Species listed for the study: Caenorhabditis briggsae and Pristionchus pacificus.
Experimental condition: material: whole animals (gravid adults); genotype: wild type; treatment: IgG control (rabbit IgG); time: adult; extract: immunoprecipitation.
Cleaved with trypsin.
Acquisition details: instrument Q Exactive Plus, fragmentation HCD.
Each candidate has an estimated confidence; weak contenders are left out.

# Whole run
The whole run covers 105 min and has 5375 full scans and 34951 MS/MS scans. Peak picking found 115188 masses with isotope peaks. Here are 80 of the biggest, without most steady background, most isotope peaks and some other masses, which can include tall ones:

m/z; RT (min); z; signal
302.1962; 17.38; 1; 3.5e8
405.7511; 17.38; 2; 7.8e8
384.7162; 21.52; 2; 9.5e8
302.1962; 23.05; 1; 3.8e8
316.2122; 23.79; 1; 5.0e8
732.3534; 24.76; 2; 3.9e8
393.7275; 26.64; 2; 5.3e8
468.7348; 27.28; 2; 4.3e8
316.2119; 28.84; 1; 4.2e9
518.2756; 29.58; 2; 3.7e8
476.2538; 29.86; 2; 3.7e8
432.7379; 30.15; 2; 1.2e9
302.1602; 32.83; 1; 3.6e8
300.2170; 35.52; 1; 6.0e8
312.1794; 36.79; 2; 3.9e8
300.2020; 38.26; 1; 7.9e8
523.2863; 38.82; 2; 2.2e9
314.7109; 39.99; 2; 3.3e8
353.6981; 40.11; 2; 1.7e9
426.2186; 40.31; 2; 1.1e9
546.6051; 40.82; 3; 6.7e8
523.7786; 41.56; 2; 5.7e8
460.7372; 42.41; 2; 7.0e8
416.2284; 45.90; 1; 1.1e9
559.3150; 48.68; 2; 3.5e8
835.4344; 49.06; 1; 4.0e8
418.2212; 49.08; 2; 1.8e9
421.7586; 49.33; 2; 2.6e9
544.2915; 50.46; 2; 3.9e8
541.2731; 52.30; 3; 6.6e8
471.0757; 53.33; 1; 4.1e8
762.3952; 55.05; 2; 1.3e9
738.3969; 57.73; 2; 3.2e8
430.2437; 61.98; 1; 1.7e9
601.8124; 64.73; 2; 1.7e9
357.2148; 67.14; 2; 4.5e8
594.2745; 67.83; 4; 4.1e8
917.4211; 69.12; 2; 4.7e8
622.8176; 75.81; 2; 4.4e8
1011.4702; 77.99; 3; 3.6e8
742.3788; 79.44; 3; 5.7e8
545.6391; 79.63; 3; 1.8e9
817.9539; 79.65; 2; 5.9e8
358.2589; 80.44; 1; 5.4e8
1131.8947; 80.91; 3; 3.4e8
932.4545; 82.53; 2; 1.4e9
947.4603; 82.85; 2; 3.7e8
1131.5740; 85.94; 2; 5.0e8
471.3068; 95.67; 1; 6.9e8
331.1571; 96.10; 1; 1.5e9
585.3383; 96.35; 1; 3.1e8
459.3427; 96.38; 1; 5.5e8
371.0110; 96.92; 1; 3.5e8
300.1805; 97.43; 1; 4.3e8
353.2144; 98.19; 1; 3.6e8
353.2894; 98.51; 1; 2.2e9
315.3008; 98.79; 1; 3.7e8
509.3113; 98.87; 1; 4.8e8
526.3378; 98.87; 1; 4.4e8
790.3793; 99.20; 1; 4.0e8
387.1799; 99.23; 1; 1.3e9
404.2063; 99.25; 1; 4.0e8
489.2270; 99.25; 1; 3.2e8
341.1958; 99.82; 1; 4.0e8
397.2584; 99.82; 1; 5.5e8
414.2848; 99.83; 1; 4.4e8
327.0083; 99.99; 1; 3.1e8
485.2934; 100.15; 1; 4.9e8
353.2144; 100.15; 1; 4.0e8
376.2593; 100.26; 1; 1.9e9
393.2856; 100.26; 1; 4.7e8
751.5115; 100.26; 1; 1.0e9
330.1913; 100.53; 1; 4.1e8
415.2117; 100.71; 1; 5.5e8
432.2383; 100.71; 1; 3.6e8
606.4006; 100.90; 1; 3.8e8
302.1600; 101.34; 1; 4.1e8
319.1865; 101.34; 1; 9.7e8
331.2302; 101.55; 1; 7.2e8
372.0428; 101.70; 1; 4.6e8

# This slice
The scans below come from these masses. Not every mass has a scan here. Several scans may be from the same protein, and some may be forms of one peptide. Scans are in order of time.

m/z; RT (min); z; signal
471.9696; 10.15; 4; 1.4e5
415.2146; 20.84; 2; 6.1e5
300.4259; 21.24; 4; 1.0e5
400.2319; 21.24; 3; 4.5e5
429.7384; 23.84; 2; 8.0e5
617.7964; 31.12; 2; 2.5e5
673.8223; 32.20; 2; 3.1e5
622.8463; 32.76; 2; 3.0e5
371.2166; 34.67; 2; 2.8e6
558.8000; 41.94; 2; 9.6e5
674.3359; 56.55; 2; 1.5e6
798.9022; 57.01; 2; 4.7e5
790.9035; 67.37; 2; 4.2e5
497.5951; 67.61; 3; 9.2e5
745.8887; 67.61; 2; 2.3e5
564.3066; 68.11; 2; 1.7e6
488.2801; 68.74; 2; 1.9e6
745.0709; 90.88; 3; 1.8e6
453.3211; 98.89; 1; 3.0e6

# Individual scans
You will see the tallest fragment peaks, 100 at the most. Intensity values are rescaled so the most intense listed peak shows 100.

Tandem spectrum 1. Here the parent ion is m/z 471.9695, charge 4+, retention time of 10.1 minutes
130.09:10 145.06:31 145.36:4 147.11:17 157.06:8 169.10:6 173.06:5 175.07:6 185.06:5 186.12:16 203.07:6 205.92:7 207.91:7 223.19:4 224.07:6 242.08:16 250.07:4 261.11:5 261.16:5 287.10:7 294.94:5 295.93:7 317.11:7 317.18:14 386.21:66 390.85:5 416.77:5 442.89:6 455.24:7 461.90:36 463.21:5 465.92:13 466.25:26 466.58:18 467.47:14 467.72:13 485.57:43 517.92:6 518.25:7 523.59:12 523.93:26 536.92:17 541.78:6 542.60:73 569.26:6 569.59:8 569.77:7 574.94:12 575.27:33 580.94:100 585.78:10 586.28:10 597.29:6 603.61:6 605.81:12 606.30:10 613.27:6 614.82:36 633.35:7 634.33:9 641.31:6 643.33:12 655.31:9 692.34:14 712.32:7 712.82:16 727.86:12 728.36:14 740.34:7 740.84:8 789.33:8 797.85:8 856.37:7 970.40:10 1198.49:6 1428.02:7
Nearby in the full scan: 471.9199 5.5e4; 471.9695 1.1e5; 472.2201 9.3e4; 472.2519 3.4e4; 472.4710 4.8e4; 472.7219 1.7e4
Leading candidate: no peptide assigned

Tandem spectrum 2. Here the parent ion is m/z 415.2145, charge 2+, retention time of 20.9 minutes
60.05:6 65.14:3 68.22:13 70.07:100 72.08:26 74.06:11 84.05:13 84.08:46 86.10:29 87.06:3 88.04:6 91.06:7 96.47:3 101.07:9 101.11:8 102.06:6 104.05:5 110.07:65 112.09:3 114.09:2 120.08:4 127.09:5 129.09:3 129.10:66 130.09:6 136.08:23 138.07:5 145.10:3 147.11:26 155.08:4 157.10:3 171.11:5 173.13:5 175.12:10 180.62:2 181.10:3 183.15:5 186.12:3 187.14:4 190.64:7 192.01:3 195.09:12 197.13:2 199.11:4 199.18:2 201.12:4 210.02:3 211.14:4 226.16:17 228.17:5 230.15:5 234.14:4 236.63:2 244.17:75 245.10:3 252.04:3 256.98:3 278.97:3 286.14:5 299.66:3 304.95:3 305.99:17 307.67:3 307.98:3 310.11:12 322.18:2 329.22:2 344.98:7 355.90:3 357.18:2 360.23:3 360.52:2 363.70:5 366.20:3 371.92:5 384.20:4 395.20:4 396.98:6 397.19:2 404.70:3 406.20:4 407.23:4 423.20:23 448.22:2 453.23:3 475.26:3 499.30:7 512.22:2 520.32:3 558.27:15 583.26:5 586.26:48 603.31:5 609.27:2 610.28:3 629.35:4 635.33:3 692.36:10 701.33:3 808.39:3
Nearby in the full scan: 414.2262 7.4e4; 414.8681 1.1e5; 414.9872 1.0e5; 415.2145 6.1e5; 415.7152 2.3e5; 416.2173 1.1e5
Leading candidate: HGDLYPK (confidence 0.99)
Matched peaks:
- y1, 147.11
- y2, 244.17
- y3, 407.23
- y4, 520.32
- y5, 635.33
- y6, 692.36
- b2, 195.09
- b3, 310.11
- b4, 423.20
- b5, 586.26
- y1-H2O, 129.10
- y1-NH3, 130.09
- y2-H2O, 226.16
- a4, 395.20
- a5, 558.27
- p-H2O++, 406.20
- GDL internal, 286.14
- imm(P), 70.07
- imm(K-NH3), 84.08
- imm(L/I), 86.10
- imm(D), 88.04
- imm(K), 101.11
- imm(H), 110.07
- imm(Y), 136.08

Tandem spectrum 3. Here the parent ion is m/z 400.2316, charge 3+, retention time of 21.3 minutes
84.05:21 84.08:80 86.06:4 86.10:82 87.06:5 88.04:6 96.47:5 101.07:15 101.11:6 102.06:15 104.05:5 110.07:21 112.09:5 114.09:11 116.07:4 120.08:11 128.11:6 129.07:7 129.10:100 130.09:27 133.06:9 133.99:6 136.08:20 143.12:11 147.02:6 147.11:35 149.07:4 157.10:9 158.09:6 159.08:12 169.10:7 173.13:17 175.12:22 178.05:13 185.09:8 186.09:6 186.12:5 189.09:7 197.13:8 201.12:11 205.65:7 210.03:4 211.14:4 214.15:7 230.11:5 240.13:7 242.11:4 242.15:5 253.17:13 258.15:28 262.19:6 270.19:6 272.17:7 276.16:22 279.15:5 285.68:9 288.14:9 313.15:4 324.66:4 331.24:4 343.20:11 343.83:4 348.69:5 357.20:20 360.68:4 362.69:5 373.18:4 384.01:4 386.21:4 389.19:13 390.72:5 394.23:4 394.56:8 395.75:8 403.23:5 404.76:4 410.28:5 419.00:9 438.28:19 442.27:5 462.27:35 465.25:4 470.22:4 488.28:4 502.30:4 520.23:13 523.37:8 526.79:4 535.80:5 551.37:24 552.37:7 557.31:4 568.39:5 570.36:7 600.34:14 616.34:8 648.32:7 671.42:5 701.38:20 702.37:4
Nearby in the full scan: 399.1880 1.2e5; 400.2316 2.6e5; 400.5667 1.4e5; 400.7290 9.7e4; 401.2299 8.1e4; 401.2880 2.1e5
Leading candidate: LRPALKEDEK (confidence 0.99)
Matched peaks:
- y1, 147.11
- y2, 276.16
- y4, 520.23
- y5, 648.32
- y5++, 324.66
- y8++, 465.25
- b2, 270.19
- b4, 438.28
- b5, 551.37
- b7++, 404.76
- b8++, 462.27
- b9++, 526.79
- y1-H2O, 129.10
- y1-NH3, 130.09
- y2-H2O, 258.15
- b2-NH3, 253.17
- b3-H2O++, 175.12
- b6-H2O++, 331.24
- b7-H2O++, 395.75
- a5, 523.37
- p-H2O+++, 394.23
- p-NH3+++, 394.56
- ALKE internal, 442.27
- imm(E-H2O), 84.05
- imm(K-NH3), 84.08
- imm(L/I), 86.10
- imm(D), 88.04
- imm(K), 101.11
- imm(E), 102.06
- imm(R-NH3), 112.09

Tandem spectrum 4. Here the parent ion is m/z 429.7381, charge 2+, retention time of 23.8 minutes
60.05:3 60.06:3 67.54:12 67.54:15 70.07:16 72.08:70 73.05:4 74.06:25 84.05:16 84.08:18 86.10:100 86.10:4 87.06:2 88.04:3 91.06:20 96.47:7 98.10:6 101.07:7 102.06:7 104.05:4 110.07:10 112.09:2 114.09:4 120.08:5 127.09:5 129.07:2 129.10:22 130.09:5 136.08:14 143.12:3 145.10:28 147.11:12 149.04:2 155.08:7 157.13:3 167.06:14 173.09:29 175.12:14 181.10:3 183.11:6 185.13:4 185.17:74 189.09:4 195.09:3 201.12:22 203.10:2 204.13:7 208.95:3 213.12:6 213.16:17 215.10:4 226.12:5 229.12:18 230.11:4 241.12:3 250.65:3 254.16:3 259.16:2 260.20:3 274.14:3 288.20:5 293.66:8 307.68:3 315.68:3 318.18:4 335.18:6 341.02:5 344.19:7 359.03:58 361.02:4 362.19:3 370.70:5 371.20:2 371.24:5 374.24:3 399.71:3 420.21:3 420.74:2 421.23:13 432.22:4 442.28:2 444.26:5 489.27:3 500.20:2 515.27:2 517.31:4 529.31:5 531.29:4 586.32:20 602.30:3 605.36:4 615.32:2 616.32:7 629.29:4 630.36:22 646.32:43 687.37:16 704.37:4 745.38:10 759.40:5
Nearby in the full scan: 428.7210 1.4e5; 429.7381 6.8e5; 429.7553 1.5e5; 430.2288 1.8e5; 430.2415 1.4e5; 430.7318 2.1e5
Leading candidate: LVDVNNGK (confidence 0.98)
Matched peaks:
- y1, 147.11
- y2, 204.13
- y3, 318.18
- y4, 432.22
- y5, 531.29
- y6, 646.32
- y7, 745.38
- b2, 213.16
- y1-H2O, 129.10
- y1-NH3, 130.09
- y6-NH3, 629.29
- a2, 185.17
- p-NH3++, 421.23
- imm(V), 72.08
- imm(K-NH3), 84.08
- imm(L/I), 86.10
- imm(N), 87.06
- imm(D), 88.04

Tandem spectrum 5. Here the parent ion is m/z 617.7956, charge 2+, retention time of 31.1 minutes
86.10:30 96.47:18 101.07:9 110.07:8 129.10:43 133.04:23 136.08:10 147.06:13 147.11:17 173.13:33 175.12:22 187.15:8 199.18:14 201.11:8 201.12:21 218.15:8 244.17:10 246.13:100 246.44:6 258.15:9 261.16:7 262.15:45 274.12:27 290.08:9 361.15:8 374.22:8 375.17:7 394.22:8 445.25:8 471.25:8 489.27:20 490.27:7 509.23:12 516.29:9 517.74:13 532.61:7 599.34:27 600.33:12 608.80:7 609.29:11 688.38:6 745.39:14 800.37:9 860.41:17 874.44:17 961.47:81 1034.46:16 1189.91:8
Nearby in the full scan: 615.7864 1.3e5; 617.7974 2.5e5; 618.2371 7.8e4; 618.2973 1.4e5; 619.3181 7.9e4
Leading candidate: SLC(cam)EQTAAAGAR (confidence 0.95)
Matched peaks:
- y1, 175.12
- y4, 374.22
- y5, 445.25
- y6, 516.29
- y8, 745.39
- y9, 874.44
- y10, 1034.46
- y10++, 517.74
- b2, 201.12
- b3, 361.15
- y10-NH3++, 509.23
- a2, 173.13
- p-H2O++, 608.80
- p-NH3++, 609.29
- imm(L/I), 86.10
- imm(Q), 101.07
- imm(C(cam)), 133.04

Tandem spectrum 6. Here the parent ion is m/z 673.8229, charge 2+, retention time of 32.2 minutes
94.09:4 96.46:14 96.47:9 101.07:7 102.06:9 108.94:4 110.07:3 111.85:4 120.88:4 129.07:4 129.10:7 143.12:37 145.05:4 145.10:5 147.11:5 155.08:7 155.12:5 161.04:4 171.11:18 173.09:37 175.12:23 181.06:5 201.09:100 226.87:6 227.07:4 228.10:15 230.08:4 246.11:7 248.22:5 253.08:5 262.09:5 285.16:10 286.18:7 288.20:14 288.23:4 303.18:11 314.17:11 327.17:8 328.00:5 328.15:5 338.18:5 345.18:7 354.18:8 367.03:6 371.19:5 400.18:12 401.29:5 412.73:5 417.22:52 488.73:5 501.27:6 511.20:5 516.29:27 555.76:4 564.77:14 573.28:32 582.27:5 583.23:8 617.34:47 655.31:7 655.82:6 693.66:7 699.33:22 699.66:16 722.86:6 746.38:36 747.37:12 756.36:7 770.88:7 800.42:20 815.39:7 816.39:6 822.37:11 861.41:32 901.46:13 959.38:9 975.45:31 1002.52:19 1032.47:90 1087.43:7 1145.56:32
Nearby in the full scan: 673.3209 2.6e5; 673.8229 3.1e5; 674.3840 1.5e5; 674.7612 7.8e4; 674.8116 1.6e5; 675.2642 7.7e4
Leading candidate: AELGNDETVNQR picked at isotope +1 (confidence 0.99)
Matched peaks:
- y1, 175.12
- y2, 303.18
- y3, 417.22
- y4, 516.29
- y5, 617.34
- y6, 746.38
- y7, 861.41
- y8, 975.45
- y9, 1032.47
- y10, 1145.56
- y10++, 573.28
- b2, 201.09
- b3, 314.17
- b4, 371.19
- y10-NH3++, 564.77
- b6-NH3, 583.23
- a2, 173.09
- a3, 286.18
- LG-CO internal, 143.12
- LG internal, 171.11
- ND internal, 230.08
- LGN internal, 285.16
- LGND internal, 400.18
- imm(Q), 101.07
- imm(E), 102.06

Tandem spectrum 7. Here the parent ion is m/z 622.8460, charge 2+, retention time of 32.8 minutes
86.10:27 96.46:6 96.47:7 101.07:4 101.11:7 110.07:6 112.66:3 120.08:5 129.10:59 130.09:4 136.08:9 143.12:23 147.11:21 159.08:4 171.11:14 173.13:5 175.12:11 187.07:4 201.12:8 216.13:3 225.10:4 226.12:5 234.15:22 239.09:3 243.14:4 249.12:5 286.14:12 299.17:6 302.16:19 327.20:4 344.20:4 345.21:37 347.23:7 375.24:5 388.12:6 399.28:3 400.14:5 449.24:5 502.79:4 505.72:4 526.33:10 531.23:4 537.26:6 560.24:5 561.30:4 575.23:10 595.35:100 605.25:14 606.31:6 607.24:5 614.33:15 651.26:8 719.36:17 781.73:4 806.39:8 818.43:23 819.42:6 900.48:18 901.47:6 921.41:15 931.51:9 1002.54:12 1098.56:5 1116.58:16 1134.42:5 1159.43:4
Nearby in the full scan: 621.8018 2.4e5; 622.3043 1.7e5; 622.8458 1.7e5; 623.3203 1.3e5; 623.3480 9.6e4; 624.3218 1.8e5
Leading candidate: KNALVSATDPTK (confidence 0.99)
Matched peaks:
- y1, 147.11
- y3, 345.21
- y5, 561.30
- y7, 719.36
- y8, 818.43
- y9, 931.51
- y10, 1002.54
- y11, 1116.58
- b2, 243.14
- b5, 526.33
- b9, 900.48
- b11, 1098.56
- y1-H2O, 129.10
- y1-NH3, 130.09
- y3-H2O, 327.20
- b2-NH3, 226.12
- b6-H2O, 595.35
- a1, 101.11
- p-NH3++, 614.33
- SA internal, 159.08
- NAL internal, 299.17
- imm(L/I), 86.10

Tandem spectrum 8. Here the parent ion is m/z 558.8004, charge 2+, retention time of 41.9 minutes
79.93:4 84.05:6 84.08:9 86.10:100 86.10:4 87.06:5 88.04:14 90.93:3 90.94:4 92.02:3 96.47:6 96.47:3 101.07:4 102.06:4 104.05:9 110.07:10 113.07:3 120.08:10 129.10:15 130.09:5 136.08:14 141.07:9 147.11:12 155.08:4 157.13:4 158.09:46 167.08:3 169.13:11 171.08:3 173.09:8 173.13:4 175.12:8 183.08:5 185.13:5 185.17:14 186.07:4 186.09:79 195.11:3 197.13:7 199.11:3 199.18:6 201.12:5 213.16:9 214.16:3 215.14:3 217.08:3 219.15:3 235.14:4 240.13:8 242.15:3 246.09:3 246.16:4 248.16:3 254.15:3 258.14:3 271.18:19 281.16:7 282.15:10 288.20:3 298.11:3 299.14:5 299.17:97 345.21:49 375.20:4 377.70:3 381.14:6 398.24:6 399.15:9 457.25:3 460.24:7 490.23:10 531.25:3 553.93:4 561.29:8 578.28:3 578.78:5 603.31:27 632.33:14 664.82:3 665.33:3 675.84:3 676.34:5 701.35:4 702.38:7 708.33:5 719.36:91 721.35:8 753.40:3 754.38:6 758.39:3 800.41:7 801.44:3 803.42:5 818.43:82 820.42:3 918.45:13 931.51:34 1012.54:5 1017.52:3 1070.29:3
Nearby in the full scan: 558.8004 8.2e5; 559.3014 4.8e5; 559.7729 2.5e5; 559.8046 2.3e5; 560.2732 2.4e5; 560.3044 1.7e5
Relative to scan 7, the neutral mass is about 128.09 Da lighter. The peaks in common include scan 7's y1, y3, y5, y7, y8 and y9. Shifted by that mass: scan 7's b5 to 398.24 (b4 here).
Leading candidate: NALVSATDPTK (confidence 0.99)
Matched peaks:
- y1, 147.11
- y2, 248.16
- y3, 345.21
- y4, 460.24
- y5, 561.29
- y6, 632.33
- y7, 719.36
- y8, 818.43
- y9, 931.51
- b2, 186.09
- b3, 299.17
- b4, 398.24
- y1-H2O, 129.10
- y1-NH3, 130.09
- y7-H2O, 701.35
- y8-H2O, 800.41
- b3-H2O, 281.16
- b3-NH3, 282.15
- a1, 87.06
- a2, 158.09
- a3, 271.18
- AT-H2O internal, 155.08
- AL-CO internal, 157.13
- AT internal, 173.09
- AL internal, 185.13
- LV-CO internal, 185.17
- PT internal, 199.11
- LV internal, 213.16
- TD internal, 217.08
- VSA-H2O internal, 240.13
- VSA internal, 258.14
- imm(K-NH3), 84.08
- imm(L/I), 86.10
- imm(D), 88.04
Probable co-eluting peptide: EADTVIDEAR, charge 2, m/z 559.77; its peaks: y1 175.12, y2 246.16, y3 375.20, y4 490.23, y5 603.31, y6 702.38, y8 918.45

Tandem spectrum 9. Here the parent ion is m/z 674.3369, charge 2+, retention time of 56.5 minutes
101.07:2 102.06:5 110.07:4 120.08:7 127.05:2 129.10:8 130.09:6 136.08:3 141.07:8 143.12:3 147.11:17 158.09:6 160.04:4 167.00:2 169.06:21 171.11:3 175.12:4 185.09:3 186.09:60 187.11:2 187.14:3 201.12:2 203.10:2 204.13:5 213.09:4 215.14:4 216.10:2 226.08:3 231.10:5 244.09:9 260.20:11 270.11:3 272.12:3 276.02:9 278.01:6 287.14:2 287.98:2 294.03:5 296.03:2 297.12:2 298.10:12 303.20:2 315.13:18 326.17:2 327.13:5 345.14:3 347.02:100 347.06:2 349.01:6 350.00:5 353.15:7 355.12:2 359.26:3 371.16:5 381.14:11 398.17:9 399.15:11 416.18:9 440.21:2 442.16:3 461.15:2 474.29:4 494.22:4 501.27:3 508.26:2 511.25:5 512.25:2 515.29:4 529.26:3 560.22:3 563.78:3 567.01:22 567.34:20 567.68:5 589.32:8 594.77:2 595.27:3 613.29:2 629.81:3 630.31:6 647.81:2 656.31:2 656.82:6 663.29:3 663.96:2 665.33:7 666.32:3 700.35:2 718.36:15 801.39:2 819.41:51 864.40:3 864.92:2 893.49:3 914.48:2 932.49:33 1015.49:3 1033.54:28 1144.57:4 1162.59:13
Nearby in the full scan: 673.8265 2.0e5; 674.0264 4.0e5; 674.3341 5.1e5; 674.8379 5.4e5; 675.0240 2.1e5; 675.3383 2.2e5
Leading candidate: ANETLTEDDVIK (confidence 0.99)
Matched peaks:
- y1, 147.11
- y2, 260.20
- y3, 359.26
- y4, 474.29
- y5, 589.32
- y6, 718.36
- y7, 819.41
- y8, 932.49
- y9, 1033.54
- y10, 1162.59
- b2, 186.09
- b3, 315.13
- b4, 416.18
- b5, 529.26
- b6, 630.31
- y1-H2O, 129.10
- y1-NH3, 130.09
- y6-H2O, 700.35
- y8-H2O, 914.48
- y10-H2O, 1144.57
- y11-H2O++, 629.81
- b2-NH3, 169.06
- b3-H2O, 297.12
- b3-NH3, 298.10
- b4-H2O, 398.17
- b4-NH3, 399.15
- b5-H2O, 511.25
- a2, 158.09
- a3, 287.14
- a5, 501.27
- p-H2O++, 665.33
- TL-CO internal, 187.14
- ET-CO internal, 203.10
- ET-H2O internal, 213.09
- TL internal, 215.14
- NE-CO internal, 216.10
- NE-H2O internal, 226.08
- ET internal, 231.10
- NE internal, 244.09
- NET-H2O internal, 327.13
- NET internal, 345.14
- TEDD internal, 461.15
- imm(E), 102.06

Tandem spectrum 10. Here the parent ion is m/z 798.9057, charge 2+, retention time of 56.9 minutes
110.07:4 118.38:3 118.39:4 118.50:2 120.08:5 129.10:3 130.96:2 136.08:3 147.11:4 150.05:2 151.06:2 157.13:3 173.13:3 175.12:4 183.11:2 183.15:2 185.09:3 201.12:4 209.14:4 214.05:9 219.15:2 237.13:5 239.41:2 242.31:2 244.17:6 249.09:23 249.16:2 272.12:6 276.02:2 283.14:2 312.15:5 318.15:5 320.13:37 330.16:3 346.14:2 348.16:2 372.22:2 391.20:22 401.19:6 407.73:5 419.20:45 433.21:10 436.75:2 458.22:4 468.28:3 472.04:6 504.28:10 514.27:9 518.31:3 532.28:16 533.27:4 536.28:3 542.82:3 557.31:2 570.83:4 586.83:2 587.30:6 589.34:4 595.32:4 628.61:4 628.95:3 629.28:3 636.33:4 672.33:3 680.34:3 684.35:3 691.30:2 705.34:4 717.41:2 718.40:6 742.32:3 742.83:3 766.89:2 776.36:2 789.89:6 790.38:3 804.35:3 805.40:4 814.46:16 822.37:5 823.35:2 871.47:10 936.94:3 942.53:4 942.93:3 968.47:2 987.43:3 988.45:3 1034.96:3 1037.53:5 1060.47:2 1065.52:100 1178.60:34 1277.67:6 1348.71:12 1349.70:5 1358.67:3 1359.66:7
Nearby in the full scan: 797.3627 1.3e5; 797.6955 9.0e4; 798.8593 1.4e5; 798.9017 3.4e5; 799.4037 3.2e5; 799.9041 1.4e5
Leading candidate: TM(ox)AVLPYSSGTTGAPK (confidence 0.99)
Matched peaks:
- y1, 147.11
- y2, 244.17
- y4, 372.22
- y9, 805.40
- y10, 968.47
- y11, 1065.52
- y11++, 533.27
- y12, 1178.60
- y13, 1277.67
- y14, 1348.71
- b2, 249.09
- b3, 320.13
- b4, 419.20
- b5, 532.28
- y1-H2O, 129.10
- b2-CH4SO, 185.09
- b4-H2O, 401.19
- b5-CH4SO, 468.28
- b5-H2O, 514.27
- a4, 391.20
- a5, 504.28
- p-H2O++, 789.89
- p-NH3++, 790.38
- M(ox)AV internal, 318.15
- PYS internal, 348.16
- imm(Y), 136.08

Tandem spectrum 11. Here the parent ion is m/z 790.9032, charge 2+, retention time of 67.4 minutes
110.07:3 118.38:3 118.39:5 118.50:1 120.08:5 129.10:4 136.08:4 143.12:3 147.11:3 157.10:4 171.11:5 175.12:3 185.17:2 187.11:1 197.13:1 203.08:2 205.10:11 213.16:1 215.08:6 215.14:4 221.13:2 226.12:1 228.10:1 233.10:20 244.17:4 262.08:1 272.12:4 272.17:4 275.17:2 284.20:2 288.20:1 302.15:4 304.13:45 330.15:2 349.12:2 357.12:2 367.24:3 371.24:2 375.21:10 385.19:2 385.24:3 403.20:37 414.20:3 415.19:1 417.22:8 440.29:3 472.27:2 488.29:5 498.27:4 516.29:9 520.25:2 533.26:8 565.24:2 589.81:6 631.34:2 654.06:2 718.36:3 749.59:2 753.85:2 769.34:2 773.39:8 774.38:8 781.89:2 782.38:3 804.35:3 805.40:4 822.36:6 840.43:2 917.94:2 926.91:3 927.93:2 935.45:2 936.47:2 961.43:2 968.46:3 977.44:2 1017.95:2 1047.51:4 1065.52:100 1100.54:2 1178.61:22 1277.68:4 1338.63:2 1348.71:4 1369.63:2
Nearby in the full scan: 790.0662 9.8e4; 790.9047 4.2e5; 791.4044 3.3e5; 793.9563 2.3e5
Relative to scan 10, the neutral mass is about 16.01 Da lighter. Shared peaks include scan 10's y2, y9, y10, y11, y11++, y12, y13 and y14. Moved by the same mass: that scan's b4 to 403.20, b5 to 516.29.
Leading candidate: TMAVLPYSSGTTGAPK (confidence 0.99)
Matched peaks:
- y1, 147.11
- y2, 244.17
- y7, 631.34
- y9, 805.40
- y10, 968.46
- y11, 1065.52
- y11++, 533.26
- y12, 1178.61
- y12++, 589.81
- y13, 1277.68
- y14, 1348.71
- b2, 233.10
- b3, 304.13
- b4, 403.20
- b5, 516.29
- y1-H2O, 129.10
- y11-H2O, 1047.51
- b2-H2O, 215.08
- b4-H2O, 385.19
- b5-H2O, 498.27
- a2, 205.10
- a4, 375.21
- a5, 488.29
- p-NH3++, 782.38
- AV-CO internal, 143.12
- AV internal, 171.11
- VL-CO internal, 185.17
- MA internal, 203.08
- VL internal, 213.16
- GAP internal, 226.12
- AVL internal, 284.20
- MAV internal, 302.15
- imm(Y), 136.08

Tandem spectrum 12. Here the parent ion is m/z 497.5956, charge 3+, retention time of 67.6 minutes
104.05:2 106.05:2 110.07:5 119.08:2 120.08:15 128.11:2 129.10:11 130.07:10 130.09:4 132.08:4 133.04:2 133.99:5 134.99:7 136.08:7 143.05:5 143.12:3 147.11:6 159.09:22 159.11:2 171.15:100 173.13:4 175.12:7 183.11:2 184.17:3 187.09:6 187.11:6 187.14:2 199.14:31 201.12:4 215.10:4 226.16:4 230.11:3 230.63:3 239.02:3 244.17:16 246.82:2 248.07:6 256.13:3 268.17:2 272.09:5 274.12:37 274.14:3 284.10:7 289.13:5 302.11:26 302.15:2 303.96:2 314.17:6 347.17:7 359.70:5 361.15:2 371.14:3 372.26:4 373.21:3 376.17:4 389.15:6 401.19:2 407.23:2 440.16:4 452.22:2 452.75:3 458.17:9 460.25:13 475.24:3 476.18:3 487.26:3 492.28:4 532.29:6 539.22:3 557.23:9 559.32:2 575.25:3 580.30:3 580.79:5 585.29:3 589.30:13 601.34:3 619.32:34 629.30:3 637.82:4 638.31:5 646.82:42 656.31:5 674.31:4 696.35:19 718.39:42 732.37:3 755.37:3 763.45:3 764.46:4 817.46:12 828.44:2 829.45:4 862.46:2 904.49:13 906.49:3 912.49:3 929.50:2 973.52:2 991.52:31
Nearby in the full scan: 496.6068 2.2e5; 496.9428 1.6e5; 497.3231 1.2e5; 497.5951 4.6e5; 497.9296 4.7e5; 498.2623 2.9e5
Leading candidate: VVDWSSVVSC(cam)KPK (confidence 0.99)
Matched peaks:
- y1, 147.11
- y2, 244.17
- y3, 372.26
- y4, 532.29
- y5, 619.32
- y6, 718.39
- y6++, 359.70
- y7, 817.46
- y8, 904.49
- y8++, 452.75
- y9, 991.52
- y10++, 589.30
- y11++, 646.82
- y12++, 696.35
- b2, 199.14
- b3, 314.17
- b6, 674.31
- y1-H2O, 129.10
- y1-NH3, 130.09
- y2-H2O, 226.16
- y9-H2O, 973.52
- y9-H2O++, 487.26
- y10-H2O++, 580.30
- y10-NH3++, 580.79
- y11-H2O++, 637.82
- y11-NH3++, 638.31
- b6-H2O, 656.31
- b7-H2O, 755.37
- a2, 171.15
- SV-CO internal, 159.11
- SV internal, 187.11
- VD internal, 215.10
- SC(cam) internal, 248.07
- WS internal, 274.12
- C(cam)K internal, 289.13
- DW internal, 302.11
- WSS internal, 361.15
- SSVV internal, 373.21
- SC(cam)K internal, 376.17
- DWS internal, 389.15
- VSC(cam)K internal, 475.24
- DWSS internal, 476.18
- imm(C(cam)), 133.04
- imm(W), 159.09

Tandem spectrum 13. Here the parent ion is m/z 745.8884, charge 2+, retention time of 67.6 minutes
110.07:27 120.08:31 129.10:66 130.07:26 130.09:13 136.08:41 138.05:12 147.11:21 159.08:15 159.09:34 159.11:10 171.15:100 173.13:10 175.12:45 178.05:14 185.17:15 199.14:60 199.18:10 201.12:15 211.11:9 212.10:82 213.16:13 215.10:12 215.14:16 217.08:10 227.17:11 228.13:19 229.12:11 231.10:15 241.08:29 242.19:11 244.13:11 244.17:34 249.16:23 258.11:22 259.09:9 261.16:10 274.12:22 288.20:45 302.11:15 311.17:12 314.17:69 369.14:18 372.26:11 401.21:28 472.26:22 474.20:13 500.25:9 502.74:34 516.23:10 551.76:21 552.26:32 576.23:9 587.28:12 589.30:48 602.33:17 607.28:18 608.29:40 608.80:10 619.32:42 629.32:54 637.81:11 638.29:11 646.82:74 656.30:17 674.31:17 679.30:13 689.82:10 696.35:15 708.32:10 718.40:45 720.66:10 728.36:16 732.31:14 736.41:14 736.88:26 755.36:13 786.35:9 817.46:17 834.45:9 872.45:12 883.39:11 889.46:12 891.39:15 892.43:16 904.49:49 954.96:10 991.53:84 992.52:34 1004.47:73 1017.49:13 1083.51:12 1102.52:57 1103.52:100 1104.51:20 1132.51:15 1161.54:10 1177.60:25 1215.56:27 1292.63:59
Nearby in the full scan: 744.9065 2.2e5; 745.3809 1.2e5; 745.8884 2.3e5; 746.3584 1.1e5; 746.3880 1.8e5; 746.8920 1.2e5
The same neutral mass as scan 12, at another charge and at about the same time. Recurring here: that scan's y5, y6, y7, y8, y9, y10++, y11++ and y12++.
Leading candidate: VVDWSSVVSC(cam)KPK (confidence 0.99)
Matched peaks:
- y1, 147.11
- y2, 244.17
- y3, 372.26
- y5, 619.32
- y6, 718.40
- y7, 817.46
- y8, 904.49
- y9, 991.53
- y10, 1177.60
- y10++, 589.30
- y11, 1292.63
- y11++, 646.82
- y12++, 696.35
- b2, 199.14
- b3, 314.17
- b4, 500.25
- b5, 587.28
- b6, 674.31
- b8, 872.45
- y1-H2O, 129.10
- y1-NH3, 130.09
- y11-H2O++, 637.81
- b6-H2O, 656.30
- b7-H2O, 755.36
- a2, 171.15
- a4, 472.26
- p-H2O++, 736.88
- imm(W), 159.09

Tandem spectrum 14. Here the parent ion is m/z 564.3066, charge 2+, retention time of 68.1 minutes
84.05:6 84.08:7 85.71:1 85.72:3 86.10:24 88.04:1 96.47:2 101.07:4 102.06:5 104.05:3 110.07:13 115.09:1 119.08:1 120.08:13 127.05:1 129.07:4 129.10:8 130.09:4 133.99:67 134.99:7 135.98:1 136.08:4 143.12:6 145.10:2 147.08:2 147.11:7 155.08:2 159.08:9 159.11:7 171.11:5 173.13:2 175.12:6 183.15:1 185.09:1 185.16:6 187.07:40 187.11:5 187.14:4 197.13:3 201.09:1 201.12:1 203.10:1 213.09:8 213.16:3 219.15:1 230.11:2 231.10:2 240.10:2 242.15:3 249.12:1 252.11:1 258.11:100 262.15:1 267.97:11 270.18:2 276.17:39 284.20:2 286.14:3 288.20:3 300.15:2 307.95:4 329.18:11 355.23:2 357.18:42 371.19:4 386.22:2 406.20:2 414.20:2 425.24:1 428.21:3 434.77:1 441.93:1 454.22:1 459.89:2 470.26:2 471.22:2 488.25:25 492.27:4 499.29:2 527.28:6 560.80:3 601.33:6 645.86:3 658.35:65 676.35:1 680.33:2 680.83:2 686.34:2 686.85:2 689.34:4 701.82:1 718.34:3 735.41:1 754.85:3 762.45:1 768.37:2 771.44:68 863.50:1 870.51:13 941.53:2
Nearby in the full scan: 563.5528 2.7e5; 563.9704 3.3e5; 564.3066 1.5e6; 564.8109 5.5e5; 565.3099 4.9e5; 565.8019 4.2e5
Leading candidate: DAAVIGIPDTR (confidence 0.99)
Matched peaks:
- y1, 175.12
- y2, 276.17
- y4, 488.25
- y5, 601.33
- y6, 658.35
- y7, 771.44
- y7++, 386.22
- y8, 870.51
- y9, 941.53
- b2, 187.07
- b3, 258.11
- b4, 357.18
- b5, 470.26
- b6, 527.28
- y4-NH3, 471.22
- b3-H2O, 240.10
- a1, 88.04
- a2, 159.08
- a3, 230.11
- a4, 329.18
- a6, 499.29
- AV-CO internal, 143.12
- AV internal, 171.11
- PD-CO internal, 185.09
- VI-CO internal, 185.16
- PD internal, 213.09
- VI internal, 213.16
- AAV internal, 242.15
- VIG internal, 270.18
- AVI internal, 284.20
- AAVI internal, 355.23
- imm(L/I), 86.10

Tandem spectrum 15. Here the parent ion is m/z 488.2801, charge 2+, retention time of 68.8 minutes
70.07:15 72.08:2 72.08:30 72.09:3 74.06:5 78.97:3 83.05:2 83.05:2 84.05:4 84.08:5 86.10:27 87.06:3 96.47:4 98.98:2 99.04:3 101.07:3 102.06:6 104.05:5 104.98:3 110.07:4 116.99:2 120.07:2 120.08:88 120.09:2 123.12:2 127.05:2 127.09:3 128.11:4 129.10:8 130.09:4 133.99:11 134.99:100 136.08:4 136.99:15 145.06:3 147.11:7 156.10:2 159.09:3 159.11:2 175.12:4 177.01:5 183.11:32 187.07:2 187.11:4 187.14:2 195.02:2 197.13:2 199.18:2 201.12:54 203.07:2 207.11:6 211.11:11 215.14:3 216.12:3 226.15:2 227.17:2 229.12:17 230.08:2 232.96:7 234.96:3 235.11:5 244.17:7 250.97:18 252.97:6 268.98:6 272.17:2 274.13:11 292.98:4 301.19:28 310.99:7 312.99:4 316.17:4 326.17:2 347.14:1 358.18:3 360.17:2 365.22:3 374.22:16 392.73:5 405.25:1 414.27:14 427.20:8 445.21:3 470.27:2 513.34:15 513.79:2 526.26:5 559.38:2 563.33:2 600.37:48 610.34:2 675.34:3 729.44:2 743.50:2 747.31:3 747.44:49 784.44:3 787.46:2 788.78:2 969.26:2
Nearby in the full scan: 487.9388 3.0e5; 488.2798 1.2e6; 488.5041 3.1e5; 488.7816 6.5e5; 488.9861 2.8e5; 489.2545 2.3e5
Leading candidate: EVFSVIGPK (confidence 0.99)
Matched peaks:
- y1, 147.11
- y2, 244.17
- y3, 301.19
- y4, 414.27
- y5, 513.34
- y6, 600.37
- y7, 747.44
- y7++, 374.22
- b2, 229.12
- y1-H2O, 129.10
- y1-NH3, 130.09
- y2-H2O, 226.15
- y7-H2O++, 365.22
- b2-H2O, 211.11
- b3-H2O, 358.18
- b4-H2O, 445.21
- a1, 102.06
- a2, 201.12
- SV-CO internal, 159.11
- SV internal, 187.11
- FS-CO internal, 207.11
- FS internal, 235.11
- imm(P), 70.07
- imm(V), 72.08
- imm(E-H2O), 84.05
- imm(K-NH3), 84.08
- imm(L/I), 86.10
- imm(F), 120.08

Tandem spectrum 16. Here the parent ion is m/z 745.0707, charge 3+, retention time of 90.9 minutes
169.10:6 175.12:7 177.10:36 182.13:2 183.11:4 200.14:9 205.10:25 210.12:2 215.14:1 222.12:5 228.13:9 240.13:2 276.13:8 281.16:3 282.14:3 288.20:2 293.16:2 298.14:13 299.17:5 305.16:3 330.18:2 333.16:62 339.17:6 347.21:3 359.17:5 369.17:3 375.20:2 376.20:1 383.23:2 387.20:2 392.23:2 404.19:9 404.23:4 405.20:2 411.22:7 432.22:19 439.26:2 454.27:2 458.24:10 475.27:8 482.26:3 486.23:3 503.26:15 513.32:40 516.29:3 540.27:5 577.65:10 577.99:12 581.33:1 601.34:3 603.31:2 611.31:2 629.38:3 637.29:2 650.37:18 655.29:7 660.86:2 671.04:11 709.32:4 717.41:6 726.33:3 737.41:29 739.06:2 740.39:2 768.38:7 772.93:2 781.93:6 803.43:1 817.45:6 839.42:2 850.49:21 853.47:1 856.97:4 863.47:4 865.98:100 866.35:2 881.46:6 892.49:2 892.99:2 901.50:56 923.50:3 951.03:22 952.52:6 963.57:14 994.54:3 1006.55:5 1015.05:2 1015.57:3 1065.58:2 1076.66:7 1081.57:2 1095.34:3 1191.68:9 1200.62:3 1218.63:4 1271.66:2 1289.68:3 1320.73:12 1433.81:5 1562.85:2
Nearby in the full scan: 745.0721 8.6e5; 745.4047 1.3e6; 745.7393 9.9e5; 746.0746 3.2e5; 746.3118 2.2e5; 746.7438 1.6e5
Leading candidate: GFQVAPAEIEDLLLSHPQIR (confidence 0.99)
Matched peaks:
- y1, 175.12
- y2, 288.20
- y4, 513.32
- y5, 650.37
- y6, 737.41
- y7, 850.49
- y8, 963.57
- y9, 1076.66
- y10, 1191.68
- y11, 1320.73
- y11++, 660.86
- y12, 1433.81
- y12++, 717.41
- y13, 1562.85
- y13++, 781.93
- y14++, 817.45
- y15++, 865.98
- y16++, 901.50
- y17++, 951.03
- b2, 205.10
- b3, 333.16
- b4, 432.22
- b5, 503.26
- y13-H2O++, 772.93
- y15-H2O++, 856.97
- y16-H2O++, 892.49
- y18-NH3++, 1006.55
- b5-NH3, 486.23
- a2, 177.10
- a3, 305.16
- a4, 404.23
- a5, 475.27
- p-H2O+++, 739.06
- AP internal, 169.10
- QV-CO internal, 200.14
- QV internal, 228.13
- APA internal, 240.13
- FQ internal, 276.13
- PAE internal, 298.14
- QVA internal, 299.17
- APAE internal, 369.17
- FQV internal, 375.20
- PAEI internal, 411.22
- PAEIE internal, 540.27
- PAEIED internal, 655.29
- y16-H2O++ iso1, 892.99

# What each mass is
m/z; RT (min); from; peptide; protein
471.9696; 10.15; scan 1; unlabelled; -
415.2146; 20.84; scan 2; HGDLYPK; AMP-binding protein (A0A2A6CA51)
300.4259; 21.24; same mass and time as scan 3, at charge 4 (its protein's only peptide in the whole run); LRPALKEDEK; Ubiquitin carboxyl-terminal hydrolase 47 (A0A2A6B7Q8) (rests on one peptide)
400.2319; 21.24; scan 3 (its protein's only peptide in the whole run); LRPALKEDEK; Ubiquitin carboxyl-terminal hydrolase 47 (A0A2A6B7Q8) (rests on one peptide)
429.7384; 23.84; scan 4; LVDVNNGK; AMP-binding protein (A0A2A6CA51)
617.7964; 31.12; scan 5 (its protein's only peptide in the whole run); SLC(cam)EQTAAAGAR; Tbck-1 (A0A2A6BG83) (rests on one peptide)
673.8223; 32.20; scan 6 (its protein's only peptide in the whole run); AELGNDETVNQR picked at isotope +1; Ubiquitin carboxyl-terminal hydrolase 47 (A0A2A6B7Q8) (rests on one peptide)
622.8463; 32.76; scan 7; KNALVSATDPTK; AMP-binding protein (A0A2A6CA51)
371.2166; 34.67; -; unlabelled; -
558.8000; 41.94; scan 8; NALVSATDPTK; AMP-binding protein (A0A2A6CA51)
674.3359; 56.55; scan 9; ANETLTEDDVIK; AMP-binding protein (A0A2A6CA51)
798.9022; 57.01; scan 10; TM(ox)AVLPYSSGTTGAPK; AMP-binding protein (A0A2A6CA51)
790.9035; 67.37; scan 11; TMAVLPYSSGTTGAPK; AMP-binding protein (A0A2A6CA51)
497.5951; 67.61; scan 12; VVDWSSVVSC(cam)KPK; AMP-binding protein (A0A2A6CA51)
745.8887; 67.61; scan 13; VVDWSSVVSC(cam)KPK; AMP-binding protein (A0A2A6CA51)
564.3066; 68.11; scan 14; DAAVIGIPDTR; AMP-binding protein (A0A2A6CA51)
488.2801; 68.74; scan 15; EVFSVIGPK; AMP-binding protein (A0A2A6CA51)
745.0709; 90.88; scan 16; GFQVAPAEIEDLLLSHPQIR; AMP-binding protein (A0A2A6CA51)
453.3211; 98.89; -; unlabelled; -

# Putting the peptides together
- Scans 2, 4, 7, 8, 9, 10, 11, 12, 13, 14, 15 and 16: 10 peptides of AMP-binding protein (WBGene00099433, A0A2A6CA51, Pristionchus pacificus). These scans cover residues 28-46, 163-175, 185-200, 223-231, 378-385, 451-481 and 493-504 of its 551 residues.
- Scans 3 and 6: 2 peptides of Ubiquitin carboxyl-terminal hydrolase 47 (WBGene00112195, A0A2A6B7Q8, Pristionchus pacificus). These scans cover residues 901-910 and 975-986 of its 1178 residues.